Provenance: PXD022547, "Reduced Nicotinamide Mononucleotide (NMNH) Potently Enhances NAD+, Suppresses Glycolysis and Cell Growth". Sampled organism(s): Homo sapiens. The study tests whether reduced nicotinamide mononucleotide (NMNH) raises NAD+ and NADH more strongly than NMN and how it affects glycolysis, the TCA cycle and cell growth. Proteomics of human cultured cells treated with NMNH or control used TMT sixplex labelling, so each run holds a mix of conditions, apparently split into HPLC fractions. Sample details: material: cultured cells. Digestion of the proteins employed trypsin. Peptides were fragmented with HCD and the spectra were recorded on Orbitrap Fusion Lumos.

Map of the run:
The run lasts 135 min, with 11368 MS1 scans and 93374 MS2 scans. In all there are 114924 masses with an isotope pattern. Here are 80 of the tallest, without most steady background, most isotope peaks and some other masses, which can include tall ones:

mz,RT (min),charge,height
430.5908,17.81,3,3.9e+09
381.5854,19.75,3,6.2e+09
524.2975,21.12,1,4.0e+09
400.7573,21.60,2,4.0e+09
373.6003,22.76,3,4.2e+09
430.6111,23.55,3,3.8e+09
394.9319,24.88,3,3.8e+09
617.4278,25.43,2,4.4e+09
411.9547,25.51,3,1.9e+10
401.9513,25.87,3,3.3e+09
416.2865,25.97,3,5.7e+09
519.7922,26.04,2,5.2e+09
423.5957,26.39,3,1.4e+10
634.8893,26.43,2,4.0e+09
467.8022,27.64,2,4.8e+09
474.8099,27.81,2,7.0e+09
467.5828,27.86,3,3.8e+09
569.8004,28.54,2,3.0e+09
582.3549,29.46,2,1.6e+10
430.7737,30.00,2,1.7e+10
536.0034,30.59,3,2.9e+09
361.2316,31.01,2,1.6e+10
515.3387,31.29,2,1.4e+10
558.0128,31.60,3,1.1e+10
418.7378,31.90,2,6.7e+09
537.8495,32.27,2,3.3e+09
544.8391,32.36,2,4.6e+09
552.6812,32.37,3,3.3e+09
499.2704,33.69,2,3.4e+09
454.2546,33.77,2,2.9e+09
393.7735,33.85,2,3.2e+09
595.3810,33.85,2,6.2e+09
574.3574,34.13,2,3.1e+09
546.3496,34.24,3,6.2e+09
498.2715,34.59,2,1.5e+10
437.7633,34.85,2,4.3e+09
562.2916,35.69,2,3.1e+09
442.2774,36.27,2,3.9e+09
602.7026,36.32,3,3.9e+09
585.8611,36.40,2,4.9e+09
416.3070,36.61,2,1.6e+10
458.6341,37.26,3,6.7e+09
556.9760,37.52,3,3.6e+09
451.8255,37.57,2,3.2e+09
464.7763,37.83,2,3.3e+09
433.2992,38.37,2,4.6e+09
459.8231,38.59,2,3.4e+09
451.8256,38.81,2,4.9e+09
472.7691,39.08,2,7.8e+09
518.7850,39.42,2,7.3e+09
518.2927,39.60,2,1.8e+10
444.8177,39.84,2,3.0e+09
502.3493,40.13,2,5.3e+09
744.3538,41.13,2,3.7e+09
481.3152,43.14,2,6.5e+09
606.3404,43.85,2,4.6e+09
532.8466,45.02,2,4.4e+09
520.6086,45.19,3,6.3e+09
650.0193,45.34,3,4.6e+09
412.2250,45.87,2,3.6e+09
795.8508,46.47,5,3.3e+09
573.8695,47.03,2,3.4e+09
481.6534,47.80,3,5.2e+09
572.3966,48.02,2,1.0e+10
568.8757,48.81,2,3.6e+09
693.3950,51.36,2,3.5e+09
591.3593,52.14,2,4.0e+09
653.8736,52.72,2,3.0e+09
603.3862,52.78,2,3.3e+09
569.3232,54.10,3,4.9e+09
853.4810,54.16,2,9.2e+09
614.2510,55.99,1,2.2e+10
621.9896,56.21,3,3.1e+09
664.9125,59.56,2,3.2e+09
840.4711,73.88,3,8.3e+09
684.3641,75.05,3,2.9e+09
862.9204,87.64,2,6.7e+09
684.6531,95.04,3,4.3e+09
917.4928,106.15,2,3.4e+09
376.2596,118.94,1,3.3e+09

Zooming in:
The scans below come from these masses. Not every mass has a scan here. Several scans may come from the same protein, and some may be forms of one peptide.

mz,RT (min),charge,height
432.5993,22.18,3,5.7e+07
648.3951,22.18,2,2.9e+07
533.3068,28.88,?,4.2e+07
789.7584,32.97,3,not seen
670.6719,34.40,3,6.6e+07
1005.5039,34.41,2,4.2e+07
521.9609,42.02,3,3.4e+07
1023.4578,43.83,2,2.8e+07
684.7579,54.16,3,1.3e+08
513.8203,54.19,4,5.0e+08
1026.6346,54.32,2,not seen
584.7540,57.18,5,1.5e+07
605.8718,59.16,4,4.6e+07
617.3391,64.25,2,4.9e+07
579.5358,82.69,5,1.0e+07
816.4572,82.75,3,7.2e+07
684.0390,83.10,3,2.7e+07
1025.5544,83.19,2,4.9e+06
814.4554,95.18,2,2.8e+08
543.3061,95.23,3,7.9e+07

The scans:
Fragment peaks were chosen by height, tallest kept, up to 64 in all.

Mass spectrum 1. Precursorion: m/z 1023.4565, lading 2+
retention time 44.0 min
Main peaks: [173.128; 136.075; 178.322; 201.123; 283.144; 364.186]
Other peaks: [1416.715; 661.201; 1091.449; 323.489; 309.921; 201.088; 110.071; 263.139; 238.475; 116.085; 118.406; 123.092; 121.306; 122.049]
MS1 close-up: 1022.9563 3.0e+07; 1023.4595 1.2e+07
Possible sequences: none found

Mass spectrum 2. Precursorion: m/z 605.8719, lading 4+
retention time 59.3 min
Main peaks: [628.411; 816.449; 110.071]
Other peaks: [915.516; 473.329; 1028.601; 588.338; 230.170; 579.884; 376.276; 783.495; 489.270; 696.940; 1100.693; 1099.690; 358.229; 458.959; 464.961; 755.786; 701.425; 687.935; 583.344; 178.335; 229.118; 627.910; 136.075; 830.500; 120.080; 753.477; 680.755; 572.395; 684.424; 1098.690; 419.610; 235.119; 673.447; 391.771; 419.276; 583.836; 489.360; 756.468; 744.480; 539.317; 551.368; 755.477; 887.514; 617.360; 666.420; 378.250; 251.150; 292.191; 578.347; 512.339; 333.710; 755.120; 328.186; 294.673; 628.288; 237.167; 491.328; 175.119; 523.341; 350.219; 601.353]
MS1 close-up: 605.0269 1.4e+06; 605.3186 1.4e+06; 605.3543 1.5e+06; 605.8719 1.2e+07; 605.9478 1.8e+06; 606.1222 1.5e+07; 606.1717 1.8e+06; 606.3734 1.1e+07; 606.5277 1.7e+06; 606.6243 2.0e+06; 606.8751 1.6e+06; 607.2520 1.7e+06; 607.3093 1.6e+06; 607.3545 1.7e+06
Possible sequences:
1) (tmt)-QMVIDVLHPGK(tmt)ATVPK(tmt)	99%
From: Small ribosomal subunit protein eS24 (RPS24, P62847)
Matched peaks: 376.276 y1 +K(tmt) | 473.329 y2 +P | 237.167 y2++ | 572.395 y3 +V | 673.447 y4 +T | 744.480 y5 +A | 551.368 y6++ +K(tmt) | 579.884 y7++ +G | 628.411 y8++ +P | 419.276 y8+++ | 696.940 y9++ +H | 464.961 y9+++ | 753.477 y10++ +L | 358.229 b1 +(tmt)-Q | 489.270 b2 +M | 588.338 b3 +V | 701.425 b4 +I | 816.449 b5 +D | 915.516 b6 +V | 1028.601 b7 +L | 687.935 y9-H2O++ | 229.118 int ID | 235.119 int HP | 251.150 int LH | 328.186 int VID | 350.219 int VLH | 512.339 int PGK(tmt) | 684.424 int PGK(tmt)AT | 783.495 int PGK(tmt)ATV | 110.071 H immonium | 230.170 cleaved tag | 419.610 y8+++ isotope

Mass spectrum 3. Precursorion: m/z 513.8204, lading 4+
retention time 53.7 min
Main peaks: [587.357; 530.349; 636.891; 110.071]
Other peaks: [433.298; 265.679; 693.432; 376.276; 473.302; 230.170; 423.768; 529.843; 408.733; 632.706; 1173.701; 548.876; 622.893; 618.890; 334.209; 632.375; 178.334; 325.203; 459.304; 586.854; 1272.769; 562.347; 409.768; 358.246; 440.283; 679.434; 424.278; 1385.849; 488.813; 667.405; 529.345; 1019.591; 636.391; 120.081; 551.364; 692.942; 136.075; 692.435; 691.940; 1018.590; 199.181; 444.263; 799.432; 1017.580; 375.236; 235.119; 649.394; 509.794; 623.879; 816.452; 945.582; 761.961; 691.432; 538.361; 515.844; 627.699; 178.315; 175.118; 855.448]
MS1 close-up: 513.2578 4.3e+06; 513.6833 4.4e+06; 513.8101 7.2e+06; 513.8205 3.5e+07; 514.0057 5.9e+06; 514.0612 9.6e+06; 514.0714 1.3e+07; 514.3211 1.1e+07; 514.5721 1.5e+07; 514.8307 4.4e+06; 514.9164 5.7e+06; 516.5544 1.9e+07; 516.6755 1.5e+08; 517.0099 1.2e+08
Possible sequences:
1) (tmt)-K(tmt)QMVIDVLHPGK(tmt)	99%
From: Small ribosomal subunit protein eS24 (RPS24, P62847)
Matched peaks: 376.276 y1 +K(tmt) | 433.298 y2 +G | 530.349 y3 +P | 265.679 y3++ | 667.405 y4 +H | 334.209 y4++ | 440.283 y6++ +VL | 358.246 b2++ +(tmt)-K(tmt)Q | 423.768 b3++ +M | 473.302 b4++ +V | 529.843 b5++ +I | 1173.701 b6 +D | 587.357 b6++ | 1272.769 b7 +V | 636.891 b7++ | 1385.849 b8 +L | 693.432 b8++ | 761.961 b9++ +H | 649.394 y4-H2O | 235.119 int HP | 110.071 H immonium | 230.170 cleaved tag

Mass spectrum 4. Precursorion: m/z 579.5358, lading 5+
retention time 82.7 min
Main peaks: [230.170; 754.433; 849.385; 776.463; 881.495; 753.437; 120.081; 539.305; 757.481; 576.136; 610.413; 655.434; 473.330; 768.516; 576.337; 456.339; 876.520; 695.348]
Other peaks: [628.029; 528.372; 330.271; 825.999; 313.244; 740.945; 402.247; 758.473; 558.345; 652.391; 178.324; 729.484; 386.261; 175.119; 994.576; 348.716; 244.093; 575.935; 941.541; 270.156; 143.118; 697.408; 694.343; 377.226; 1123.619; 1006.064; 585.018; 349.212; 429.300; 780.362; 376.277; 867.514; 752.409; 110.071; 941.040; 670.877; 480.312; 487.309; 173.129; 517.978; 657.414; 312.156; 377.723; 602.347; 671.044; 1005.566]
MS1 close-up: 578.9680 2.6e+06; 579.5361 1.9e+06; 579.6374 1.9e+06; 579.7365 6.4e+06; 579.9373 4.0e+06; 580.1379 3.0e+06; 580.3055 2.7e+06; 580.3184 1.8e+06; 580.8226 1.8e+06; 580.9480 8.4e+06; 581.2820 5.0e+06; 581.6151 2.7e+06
Possible sequences:
1) QDLK(tmt)GLEETVAK(tmt)ELQTLHNLR	99%
From: Kinesin-1 heavy chain (KIF5B, P33176)
Matched peaks: 175.119 y1 +R | 402.247 y3 +NL | 539.305 y4 +H | 270.156 y4++ | 652.391 y5 +L | 753.437 y6 +T | 377.226 y6++ | 881.495 y7 +Q | 994.576 y8 +L | 1123.619 y9 +E | 740.945 y10++ +K(tmt) | 776.463 y11++ +A | 517.978 y11+++ | 825.999 y12++ +V | 876.520 y13++ +T | 941.040 y14++ +E | 1005.566 y15++ +E | 244.093 b2 +QD | 697.408 b4-NH3 | 348.716 b4-H2O++ | 349.212 b4-NH3++ | 754.433 b5-NH3 | 377.723 b5-NH3++ | 867.514 b6-NH3 | 941.541 b13-H2O++ | 575.935 precursor-H2O^5 | 576.136 precursor-NH3^5 | 429.300 int AK(tmt) | 487.309 int K(tmt)E | 528.372 int LK(tmt)G | 558.345 int AK(tmt)E | 657.414 int K(tmt)GLE | 110.071 H immonium | 230.170 cleaved tag | 576.337 precursor-NH3^5 isotope | 1006.064 y15++ isotope

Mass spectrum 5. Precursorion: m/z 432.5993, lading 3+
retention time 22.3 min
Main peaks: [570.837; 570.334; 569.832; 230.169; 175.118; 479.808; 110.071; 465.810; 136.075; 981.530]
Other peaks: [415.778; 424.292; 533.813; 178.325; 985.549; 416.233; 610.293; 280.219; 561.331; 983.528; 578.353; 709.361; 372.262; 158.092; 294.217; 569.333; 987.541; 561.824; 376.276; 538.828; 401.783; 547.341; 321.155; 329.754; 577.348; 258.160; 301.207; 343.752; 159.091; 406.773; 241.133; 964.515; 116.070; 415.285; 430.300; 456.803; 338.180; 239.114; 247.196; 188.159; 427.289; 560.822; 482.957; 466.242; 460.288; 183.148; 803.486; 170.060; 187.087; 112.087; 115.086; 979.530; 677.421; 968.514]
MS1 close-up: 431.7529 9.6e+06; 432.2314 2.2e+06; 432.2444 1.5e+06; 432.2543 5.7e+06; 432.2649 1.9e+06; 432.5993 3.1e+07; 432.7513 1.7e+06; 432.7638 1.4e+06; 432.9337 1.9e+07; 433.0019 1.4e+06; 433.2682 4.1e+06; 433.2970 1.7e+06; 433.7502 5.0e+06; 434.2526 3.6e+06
Possible sequences:
1) (tmt)-K(tmt)VGSQYR	99%
From: Complement factor B (CFB, P00751)
Matched peaks: 175.118 y1 +R | 338.180 y2 +Y | 466.242 y3 +Q | 610.293 y5 +GS | 709.361 y6 +V | 294.217 b1++ +(tmt)-K(tmt) | 343.752 b2++ +V | 372.262 b3++ +G | 415.778 b4++ +S | 479.808 b5++ +Q | 158.092 y1-NH3 | 321.155 y2-NH3 | 406.773 b4-H2O++ | 112.087 R-NH3 immonium | 136.075 Y immonium | 230.169 cleaved tag

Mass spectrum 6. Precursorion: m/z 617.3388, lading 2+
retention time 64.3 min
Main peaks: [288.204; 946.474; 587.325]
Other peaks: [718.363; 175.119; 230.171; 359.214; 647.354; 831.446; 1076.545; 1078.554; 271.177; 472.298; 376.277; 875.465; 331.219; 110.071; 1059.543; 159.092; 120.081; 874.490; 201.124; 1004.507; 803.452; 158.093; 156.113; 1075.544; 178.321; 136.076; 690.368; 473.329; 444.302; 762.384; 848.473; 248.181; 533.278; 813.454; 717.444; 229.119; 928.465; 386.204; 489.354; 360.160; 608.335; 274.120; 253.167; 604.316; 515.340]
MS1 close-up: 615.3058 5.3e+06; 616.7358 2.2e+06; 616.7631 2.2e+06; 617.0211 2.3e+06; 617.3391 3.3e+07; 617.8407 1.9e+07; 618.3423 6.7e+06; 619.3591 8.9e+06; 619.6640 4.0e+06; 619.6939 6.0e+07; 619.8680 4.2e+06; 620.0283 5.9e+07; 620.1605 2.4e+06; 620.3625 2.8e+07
Possible sequences:
1) (tmt)-EIDMLDIR	70%
2) (tmt)-ELDMLDIR	25%
From: Annexin A6 (ANXA6, P08133) (or a close relative)
Matched peaks for the leading candidate: 175.119 y1 +R | 288.204 y2 +I | 647.354 y5 +MLD | 762.384 y6 +D | 875.465 y7 +I | 359.214 b1 +(tmt)-E | 472.298 b2 +I | 587.325 b3 +D | 718.363 b4 +M | 831.446 b5 +L | 946.474 b6 +D | 158.093 y1-NH3 | 271.177 y2-NH3 | 386.204 y3-NH3 | 928.465 b6-H2O | 331.219 a1 | 444.302 a2 | 690.368 a4 | 803.452 a5 | 608.335 precursor-H2O++ | 201.124 int ID-CO | 229.119 int ID | 360.160 int IDM | 230.171 cleaved tag

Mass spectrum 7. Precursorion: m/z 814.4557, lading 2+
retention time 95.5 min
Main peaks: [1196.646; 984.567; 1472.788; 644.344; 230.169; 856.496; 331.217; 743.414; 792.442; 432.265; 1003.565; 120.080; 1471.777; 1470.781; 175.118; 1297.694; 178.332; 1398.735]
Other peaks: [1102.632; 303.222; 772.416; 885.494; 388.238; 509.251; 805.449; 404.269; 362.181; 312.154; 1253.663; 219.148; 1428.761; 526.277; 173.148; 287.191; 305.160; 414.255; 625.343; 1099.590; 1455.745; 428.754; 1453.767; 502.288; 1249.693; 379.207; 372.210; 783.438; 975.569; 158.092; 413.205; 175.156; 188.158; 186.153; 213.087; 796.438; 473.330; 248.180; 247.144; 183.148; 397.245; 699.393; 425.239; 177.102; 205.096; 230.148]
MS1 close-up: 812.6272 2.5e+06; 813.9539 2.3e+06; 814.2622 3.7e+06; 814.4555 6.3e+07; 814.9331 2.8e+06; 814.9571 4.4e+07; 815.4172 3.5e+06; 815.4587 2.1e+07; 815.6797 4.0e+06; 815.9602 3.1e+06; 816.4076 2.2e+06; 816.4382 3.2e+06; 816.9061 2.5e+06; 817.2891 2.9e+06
Possible sequences:
1) (tmt)-TTPDVIFVFGFR	99%
From: Small ribosomal subunit protein eS24 (RPS24, P62847)
Matched peaks: 175.118 y1 +R | 379.207 y3 +GF | 526.277 y4 +F | 625.343 y5 +V | 772.416 y6 +F | 885.494 y7 +I | 984.567 y8 +V | 1099.590 y9 +D | 1196.646 y10 +P | 1297.694 y11 +T | 331.217 b1 +(tmt)-T | 432.265 b2 +T | 644.344 b4 +PD | 743.414 b5 +V | 856.496 b6 +I | 1003.565 b7 +F | 1102.632 b8 +V | 1249.693 b9 +F | 158.092 y1-NH3 | 305.160 y2-NH3 | 362.181 y3-NH3 | 509.251 y4-NH3 | 414.255 b2-H2O | 303.222 a1 | 404.269 a2 | 975.569 a7 | 805.449 precursor-H2O++ | 177.102 int FG-CO | 205.096 int FG | 213.087 int PD | 219.148 int FV-CO | 247.144 int FV | 312.154 int PDV | 413.205 int TPDV | 425.239 int PDVI | 120.080 F immonium | 230.169 cleaved tag

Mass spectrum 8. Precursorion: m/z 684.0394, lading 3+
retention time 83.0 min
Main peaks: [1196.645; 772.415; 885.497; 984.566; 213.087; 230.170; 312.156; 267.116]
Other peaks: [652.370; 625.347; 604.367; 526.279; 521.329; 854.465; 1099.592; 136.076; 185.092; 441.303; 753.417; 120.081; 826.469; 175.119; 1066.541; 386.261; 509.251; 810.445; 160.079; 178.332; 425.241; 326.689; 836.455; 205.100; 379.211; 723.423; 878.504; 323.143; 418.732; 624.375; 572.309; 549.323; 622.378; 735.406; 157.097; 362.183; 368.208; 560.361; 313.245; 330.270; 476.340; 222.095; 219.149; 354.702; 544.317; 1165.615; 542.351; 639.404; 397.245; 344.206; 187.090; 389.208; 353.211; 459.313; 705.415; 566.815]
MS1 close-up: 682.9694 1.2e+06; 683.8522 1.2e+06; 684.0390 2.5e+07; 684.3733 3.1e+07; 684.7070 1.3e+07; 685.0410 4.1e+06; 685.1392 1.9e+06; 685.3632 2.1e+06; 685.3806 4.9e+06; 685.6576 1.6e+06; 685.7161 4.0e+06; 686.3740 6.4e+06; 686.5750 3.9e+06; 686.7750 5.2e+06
Compared with scan 7, this peptide measures about 422.20 Da heavier. The peaks in common include scan 7's y3, y4, y5, y6, y7, y8, y9 and y10. Shifted by that mass: scan 7's b1 to 753.417 (b4 here), b2 to 854.465 (b5 here), b4 to 1066.541 (b7 here), b5 to 1165.615 (b8 here).
Possible sequences:
1) MYK(tmt)TTPDVIFVFGFR	99%
From: Small ribosomal subunit protein eS24 (RPS24, P62847)
Matched peaks: 175.119 y1 +R | 379.211 y3 +GF | 526.279 y4 +F | 625.347 y5 +V | 772.415 y6 +F | 885.497 y7 +I | 984.566 y8 +V | 1099.592 y9 +D | 1196.645 y10 +P | 878.504 y13++ +K(tmt)TT | 652.370 b3 +MYK(tmt) | 326.689 b3++ | 753.417 b4 +T | 854.465 b5 +T | 1066.541 b7 +PD | 1165.615 b8 +V | 836.455 b12++ | 362.183 y3-NH3 | 509.251 y4-NH3 | 735.406 b4-H2O | 368.208 b4-H2O++ | 418.732 b5-H2O++ | 267.116 a2 | 624.375 a3 | 826.469 a5 | 185.092 int PD-CO | 213.087 int PD | 312.156 int PDV | 425.241 int PDVI | 441.303 int K(tmt)T-H2O | 459.313 int K(tmt)T | 521.329 int YK(tmt) | 542.351 int K(tmt)TT-H2O | 560.361 int K(tmt)TT | 572.309 int PDVIF | 604.367 int YK(tmt)T-H2O | 622.378 int YK(tmt)T | 723.423 int YK(tmt)TT | 120.081 F immonium | 136.076 Y immonium | 230.170 cleaved tag

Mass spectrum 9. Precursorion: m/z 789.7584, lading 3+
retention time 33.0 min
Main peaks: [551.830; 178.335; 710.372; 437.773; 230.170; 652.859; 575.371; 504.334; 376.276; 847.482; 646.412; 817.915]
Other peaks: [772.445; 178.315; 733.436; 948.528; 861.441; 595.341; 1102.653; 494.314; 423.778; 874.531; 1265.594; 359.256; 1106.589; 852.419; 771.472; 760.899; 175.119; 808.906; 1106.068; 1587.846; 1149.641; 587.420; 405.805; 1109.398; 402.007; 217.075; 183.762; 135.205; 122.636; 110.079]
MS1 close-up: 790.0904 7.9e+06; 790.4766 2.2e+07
Possible sequences:
1) (tmt)-K(tmt)SAEIDSDDTGGSAAQK(tmt)	99%
From: Kinesin-1 heavy chain (KIF5B, P33176)
Matched peaks: 376.276 y1 +K(tmt) | 504.334 y2 +Q | 575.371 y3 +A | 646.412 y4 +A | 733.436 y5 +S | 847.482 y7 +GG | 948.528 y8 +T | 587.420 b1 +(tmt)-K(tmt) | 874.531 b4 +SAE | 437.773 b4++ | 494.314 b5++ +I | 1102.653 b6 +D | 551.830 b6++ | 595.341 b7++ +S | 652.859 b8++ +D | 710.372 b9++ +D | 760.899 b10++ +T | 817.915 b12++ +GG | 861.441 b13++ +S | 772.445 y6-H2O | 808.906 b12-H2O++ | 852.419 b13-H2O++ | 230.170 cleaved tag

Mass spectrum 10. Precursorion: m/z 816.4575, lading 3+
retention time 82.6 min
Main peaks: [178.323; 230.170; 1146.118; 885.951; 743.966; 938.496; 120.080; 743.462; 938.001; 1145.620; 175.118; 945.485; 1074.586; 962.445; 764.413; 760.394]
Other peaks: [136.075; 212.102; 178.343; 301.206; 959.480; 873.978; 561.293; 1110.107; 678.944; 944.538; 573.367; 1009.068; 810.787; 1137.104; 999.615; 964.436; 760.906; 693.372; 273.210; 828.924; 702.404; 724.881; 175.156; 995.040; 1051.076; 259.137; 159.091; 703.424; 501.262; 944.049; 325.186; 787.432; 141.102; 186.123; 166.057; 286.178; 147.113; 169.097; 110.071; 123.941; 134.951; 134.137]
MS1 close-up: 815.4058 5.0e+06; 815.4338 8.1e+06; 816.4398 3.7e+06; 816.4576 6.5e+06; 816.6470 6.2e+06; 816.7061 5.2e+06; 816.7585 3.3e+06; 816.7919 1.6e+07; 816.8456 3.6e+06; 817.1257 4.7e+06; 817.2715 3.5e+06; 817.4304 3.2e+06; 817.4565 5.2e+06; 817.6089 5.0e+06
Possible sequences:
1) (tmt)-AMEGAGTDEK(tmt)ALIEILATR	99%
From: Annexin A6 (ANXA6, P08133)
Matched peaks: 175.118 y1 +R | 573.367 y5 | 702.404 y6 +E | 999.615 y9 +ALI | 678.944 y10++ +K(tmt) | 743.462 y11++ +E | 944.049 y16++ | 301.206 b1 +(tmt)-A | 561.293 b3 +ME | 962.445 b8 | 724.881 b10++ +EK(tmt) | 760.394 b11++ +A | 938.001 b14++ +LIE | 1051.076 b16++ +IL | 259.137 y2-NH3 | 273.210 a1 | 810.787 precursor-NH3+++ | 230.170 cleaved tag | 743.966 y11++ isotope | 938.496 b14++ isotope

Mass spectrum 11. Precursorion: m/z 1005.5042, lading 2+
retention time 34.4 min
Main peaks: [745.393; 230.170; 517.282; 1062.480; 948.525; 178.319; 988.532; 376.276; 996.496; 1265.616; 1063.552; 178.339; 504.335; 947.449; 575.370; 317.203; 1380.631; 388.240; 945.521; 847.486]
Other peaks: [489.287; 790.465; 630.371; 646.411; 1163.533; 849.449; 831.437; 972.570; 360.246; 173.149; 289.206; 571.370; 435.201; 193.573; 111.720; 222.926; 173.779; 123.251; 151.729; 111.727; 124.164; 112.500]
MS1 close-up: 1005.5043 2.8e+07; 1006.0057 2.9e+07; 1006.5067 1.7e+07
Compared with scan 9, the neutral mass is about 357.26 Da lighter. Recurring here: scan 9's y1, y2, y3, y4, y7 and y8. Shifted by that mass: scan 9's b4 to 517.282 (b3 here), b6 to 745.393 (b5 here).
Possible sequences:
1) (tmt)-SAEIDSDDTGGSAAQK(tmt)	99%
From: Kinesin-1 heavy chain (KIF5B, P33176)
Matched peaks: 376.276 y1 +K(tmt) | 504.335 y2 +Q | 575.370 y3 +A | 646.411 y4 +A | 790.465 y6 +GS | 847.486 y7 +G | 948.525 y8 +T | 1063.552 y9 +D | 1265.616 y11 +SD | 1380.631 y12 +D | 317.203 b1 +(tmt)-S | 388.240 b2 +A | 517.282 b3 +E | 630.371 b4 +I | 745.393 b5 +D | 947.449 b7 +SD | 1062.480 b8 +D | 1163.533 b9 +T | 289.206 a1 | 360.246 a2 | 489.287 a3 | 996.496 precursor-H2O++ | 230.170 cleaved tag

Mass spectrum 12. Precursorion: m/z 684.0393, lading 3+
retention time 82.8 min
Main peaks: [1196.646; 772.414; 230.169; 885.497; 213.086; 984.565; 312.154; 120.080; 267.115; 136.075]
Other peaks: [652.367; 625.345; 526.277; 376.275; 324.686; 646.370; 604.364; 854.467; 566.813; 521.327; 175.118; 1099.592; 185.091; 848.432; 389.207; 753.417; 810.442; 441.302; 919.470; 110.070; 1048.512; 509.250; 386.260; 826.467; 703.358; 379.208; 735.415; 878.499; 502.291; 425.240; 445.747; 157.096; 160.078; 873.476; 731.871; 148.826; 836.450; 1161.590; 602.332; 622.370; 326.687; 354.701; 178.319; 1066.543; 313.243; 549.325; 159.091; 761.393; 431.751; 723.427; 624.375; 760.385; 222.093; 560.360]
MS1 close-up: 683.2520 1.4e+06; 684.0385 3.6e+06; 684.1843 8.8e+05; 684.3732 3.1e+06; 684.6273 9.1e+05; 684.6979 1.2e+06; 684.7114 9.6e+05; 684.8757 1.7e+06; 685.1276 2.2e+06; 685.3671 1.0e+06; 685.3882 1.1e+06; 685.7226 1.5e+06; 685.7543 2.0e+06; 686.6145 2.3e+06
The same precursor as scan 8 and at about the same time. Shared peaks include that scan's y4, y5, y6, y7, y8, y9, y10 and y13++.
Possible sequences:
1) MYK(tmt)TTPDVIFVFGFR	99%
From: Small ribosomal subunit protein eS24 (RPS24, P62847)
Matched peaks: 175.118 y1 +R | 379.208 y3 +GF | 526.277 y4 +F | 625.345 y5 +V | 772.414 y6 +F | 885.497 y7 +I | 984.565 y8 +V | 1099.592 y9 +D | 1196.646 y10 +P | 878.499 y13++ +K(tmt)TT | 652.367 b3 +MYK(tmt) | 326.687 b3++ | 753.417 b4 +T | 854.467 b5 +T | 1066.543 b7 +PD | 836.450 b12++ | 509.250 y4-NH3 | 267.115 a2 | 624.375 a3 | 826.467 a5 | 185.091 int PD-CO | 213.086 int PD | 312.154 int PDV | 425.240 int PDVI | 521.327 int YK(tmt) | 560.360 int K(tmt)TT | 723.427 int YK(tmt)TT | 120.080 F immonium | 136.075 Y immonium | 230.169 cleaved tag

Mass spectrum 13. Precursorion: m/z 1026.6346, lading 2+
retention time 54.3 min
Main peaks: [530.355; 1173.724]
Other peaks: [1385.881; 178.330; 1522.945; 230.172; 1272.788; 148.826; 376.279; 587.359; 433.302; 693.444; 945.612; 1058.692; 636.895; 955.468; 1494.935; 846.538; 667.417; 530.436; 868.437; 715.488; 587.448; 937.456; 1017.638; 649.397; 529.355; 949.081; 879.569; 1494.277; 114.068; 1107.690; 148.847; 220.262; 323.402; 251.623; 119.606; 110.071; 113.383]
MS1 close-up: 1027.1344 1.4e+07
The same neutral mass as scan 3, at another charge. The peaks in common include that scan's b6++, b7, b7++, b8++, y1, y2, y3 and y4.
Possible sequences:
1) (tmt)-K(tmt)QMVIDVLHPGK(tmt)	99%
From: Small ribosomal subunit protein eS24 (RPS24, P62847)
Matched peaks: 376.279 y1 +K(tmt) | 433.302 y2 +G | 530.355 y3 +P | 667.417 y4 +H | 879.569 y6 +VL | 1107.690 y8 +ID | 715.488 b2 +(tmt)-K(tmt)Q | 846.538 b3 +M | 945.612 b4 +V | 1058.692 b5 +I | 1173.724 b6 +D | 587.359 b6++ | 1272.788 b7 +V | 636.895 b7++ | 1385.881 b8 +L | 693.444 b8++ | 1522.945 b9 +H | 1494.935 a9 | 1017.638 precursor-H2O++ | 110.071 H immonium | 230.172 cleaved tag

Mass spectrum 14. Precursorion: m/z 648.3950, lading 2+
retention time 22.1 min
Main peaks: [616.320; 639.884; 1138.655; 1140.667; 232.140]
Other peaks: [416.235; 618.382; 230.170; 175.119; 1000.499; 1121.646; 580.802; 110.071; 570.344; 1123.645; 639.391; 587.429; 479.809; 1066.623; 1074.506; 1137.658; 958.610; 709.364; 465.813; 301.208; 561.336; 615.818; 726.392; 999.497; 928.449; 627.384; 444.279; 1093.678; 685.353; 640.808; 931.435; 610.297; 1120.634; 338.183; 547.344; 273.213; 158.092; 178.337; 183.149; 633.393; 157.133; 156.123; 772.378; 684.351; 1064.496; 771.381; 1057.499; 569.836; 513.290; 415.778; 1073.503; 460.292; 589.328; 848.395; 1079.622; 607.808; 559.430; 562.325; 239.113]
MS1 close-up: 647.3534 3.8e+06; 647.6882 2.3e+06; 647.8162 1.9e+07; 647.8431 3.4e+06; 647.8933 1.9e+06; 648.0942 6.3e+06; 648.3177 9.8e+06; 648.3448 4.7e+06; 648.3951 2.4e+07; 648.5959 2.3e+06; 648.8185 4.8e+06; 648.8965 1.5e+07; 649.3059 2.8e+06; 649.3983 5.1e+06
The same neutral mass as scan 5, in a different charge state and at about the same time. Recurring here: scan 5's b4++, b5++, y1, y2, y5 and y6.
Possible sequences:
1) (tmt)-K(tmt)VGSQYR	98%
From: Complement factor B (CFB, P00751)
Matched peaks: 175.119 y1 +R | 338.183 y2 +Y | 610.297 y5 +GSQ | 709.364 y6 +V | 587.429 b1 +(tmt)-K(tmt) | 415.778 b4++ +VGS | 958.610 b5 +Q | 479.809 b5++ | 561.336 b6++ +Y | 158.092 y1-NH3 | 559.430 a1 | 639.391 precursor-H2O++ | 639.884 precursor-NH3++ | 230.170 cleaved tag

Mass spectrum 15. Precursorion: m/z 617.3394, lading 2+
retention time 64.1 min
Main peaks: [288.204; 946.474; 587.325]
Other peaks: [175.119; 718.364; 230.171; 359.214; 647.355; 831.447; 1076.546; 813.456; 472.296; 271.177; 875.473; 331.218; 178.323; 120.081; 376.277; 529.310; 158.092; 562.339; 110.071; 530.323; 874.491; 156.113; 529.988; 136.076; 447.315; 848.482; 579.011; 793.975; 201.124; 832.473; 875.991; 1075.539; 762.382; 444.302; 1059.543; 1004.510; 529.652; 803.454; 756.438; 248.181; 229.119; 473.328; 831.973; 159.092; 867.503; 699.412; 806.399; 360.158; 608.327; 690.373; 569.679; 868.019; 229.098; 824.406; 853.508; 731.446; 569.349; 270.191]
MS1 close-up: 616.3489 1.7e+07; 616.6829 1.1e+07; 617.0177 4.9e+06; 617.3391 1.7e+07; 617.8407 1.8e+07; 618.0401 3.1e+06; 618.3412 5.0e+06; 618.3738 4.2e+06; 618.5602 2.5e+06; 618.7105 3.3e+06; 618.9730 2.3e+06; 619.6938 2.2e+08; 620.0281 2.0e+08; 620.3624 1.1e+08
Possible sequences:
1) (tmt)-EIDMLDIR	70%
2) (tmt)-ELDMLDIR	25%
From: Annexin A6 (ANXA6, P08133) (or a close relative)
Matched peaks for the leading candidate: 175.119 y1 +R | 288.204 y2 +I | 647.355 y5 +MLD | 762.382 y6 +D | 875.473 y7 +I | 359.214 b1 +(tmt)-E | 472.296 b2 +I | 587.325 b3 +D | 718.364 b4 +M | 831.447 b5 +L | 946.474 b6 +D | 158.092 y1-NH3 | 270.191 y2-H2O | 271.177 y2-NH3 | 331.218 a1 | 444.302 a2 | 690.373 a4 | 803.454 a5 | 608.327 precursor-H2O++ | 201.124 int ID-CO | 229.119 int ID | 360.158 int IDM | 230.171 cleaved tag

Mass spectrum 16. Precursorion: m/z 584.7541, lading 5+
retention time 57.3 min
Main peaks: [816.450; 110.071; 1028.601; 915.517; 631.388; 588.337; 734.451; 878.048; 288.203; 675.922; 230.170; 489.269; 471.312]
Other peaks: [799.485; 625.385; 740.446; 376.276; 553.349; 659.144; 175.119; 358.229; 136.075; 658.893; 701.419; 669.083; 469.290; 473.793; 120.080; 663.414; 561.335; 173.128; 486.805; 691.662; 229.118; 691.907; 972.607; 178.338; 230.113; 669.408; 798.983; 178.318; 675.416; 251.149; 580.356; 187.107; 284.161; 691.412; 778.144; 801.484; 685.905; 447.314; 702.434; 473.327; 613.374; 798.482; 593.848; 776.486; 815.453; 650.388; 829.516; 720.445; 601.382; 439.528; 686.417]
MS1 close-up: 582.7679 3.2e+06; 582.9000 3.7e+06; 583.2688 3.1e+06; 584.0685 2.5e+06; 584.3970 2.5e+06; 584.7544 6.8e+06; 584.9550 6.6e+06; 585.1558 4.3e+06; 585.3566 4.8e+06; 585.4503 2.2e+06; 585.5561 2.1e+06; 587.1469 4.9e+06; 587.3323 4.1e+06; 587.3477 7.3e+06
Against scan 2, this peptide measures about 499.28 Da heavier. Recurring here: that scan's b1, b2, b3, b4, b5, b6 and b7. Moved by the same mass, divided by the ion's charge: scan 2's y2 to 972.607 (y6 here), y2++ to 486.805 (y6++ here), y7++ to 829.516 (y11++ here), y8++ to 878.048 (y12++ here), y9+++ to 631.388 (y13+++ here).
Possible sequences:
1) (tmt)-QMVIDVLHPGK(tmt)ATVPK(tmt)TEIR	99%
From: Small ribosomal subunit protein eS24 (RPS24, P62847)
Matched peaks: 175.119 y1 +R | 288.203 y2 +I | 972.607 y6 | 486.805 y6++ | 829.516 y11++ | 553.349 y11+++ | 878.048 y12++ +P | 631.388 y13+++ +H | 669.083 y14+++ +L | 740.446 y16+++ +DV | 778.144 y17+++ +I | 358.229 b1 +(tmt)-Q | 489.269 b2 +M | 588.337 b3 +V | 701.419 b4 +I | 816.450 b5 +D | 915.517 b6 +V | 1028.601 b7 +L | 801.484 b16+++ | 613.374 y9-H2O++ | 229.118 int ID | 251.149 int LH | 110.071 H immonium | 230.170 cleaved tag

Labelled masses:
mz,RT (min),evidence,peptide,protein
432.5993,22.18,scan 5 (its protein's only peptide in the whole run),(tmt)-K(tmt)VGSQYR,CFB (rests on one peptide)
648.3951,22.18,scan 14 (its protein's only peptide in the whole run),(tmt)-K(tmt)VGSQYR,CFB (rests on one peptide)
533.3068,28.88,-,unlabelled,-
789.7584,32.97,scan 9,(tmt)-K(tmt)SAEIDSDDTGGSAAQK(tmt),KIF5B
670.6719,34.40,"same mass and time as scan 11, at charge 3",(tmt)-SAEIDSDDTGGSAAQK(tmt),KIF5B
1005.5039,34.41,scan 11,(tmt)-SAEIDSDDTGGSAAQK(tmt),KIF5B
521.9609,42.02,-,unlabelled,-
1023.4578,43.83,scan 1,unlabelled,-
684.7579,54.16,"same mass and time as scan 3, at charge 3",(tmt)-K(tmt)QMVIDVLHPGK(tmt),RPS24
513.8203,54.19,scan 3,(tmt)-K(tmt)QMVIDVLHPGK(tmt),RPS24
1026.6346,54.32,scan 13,(tmt)-K(tmt)QMVIDVLHPGK(tmt),RPS24
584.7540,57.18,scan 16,(tmt)-QMVIDVLHPGK(tmt)ATVPK(tmt)TEIR,RPS24
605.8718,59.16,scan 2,(tmt)-QMVIDVLHPGK(tmt)ATVPK(tmt),RPS24
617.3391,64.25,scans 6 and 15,(tmt)-EIDMLDIR (I or L uncertain),ANXA6 (or a close relative)
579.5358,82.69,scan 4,QDLK(tmt)GLEETVAK(tmt)ELQTLHNLR,KIF5B
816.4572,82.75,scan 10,(tmt)-AMEGAGTDEK(tmt)ALIEILATR,ANXA6
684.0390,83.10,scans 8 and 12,MYK(tmt)TTPDVIFVFGFR,RPS24
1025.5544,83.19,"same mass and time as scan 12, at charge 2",MYK(tmt)TTPDVIFVFGFR,RPS24
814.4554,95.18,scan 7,(tmt)-TTPDVIFVFGFR,RPS24
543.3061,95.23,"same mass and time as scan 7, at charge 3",(tmt)-TTPDVIFVFGFR,RPS24

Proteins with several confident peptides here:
- Scans 2, 3, 7, 8, 12, 13 and 16: 5 peptides of Small ribosomal subunit protein eS24 (RPS24, P62847). These scans cover residues 21-41 and 47-61 of its 133 residues.
- Scans 4, 9 and 11: 3 peptides of Kinesin-1 heavy chain (KIF5B, P33176). These scans cover residues 780-800 and 813-829 of its 963 residues.
- Scans 6, 10 and 15: 2 peptides of Annexin A6 (ANXA6, P08133). These scans cover residues 283-290 and 447-465 of its 673 residues. 1 of the peptides could also come from a close relative.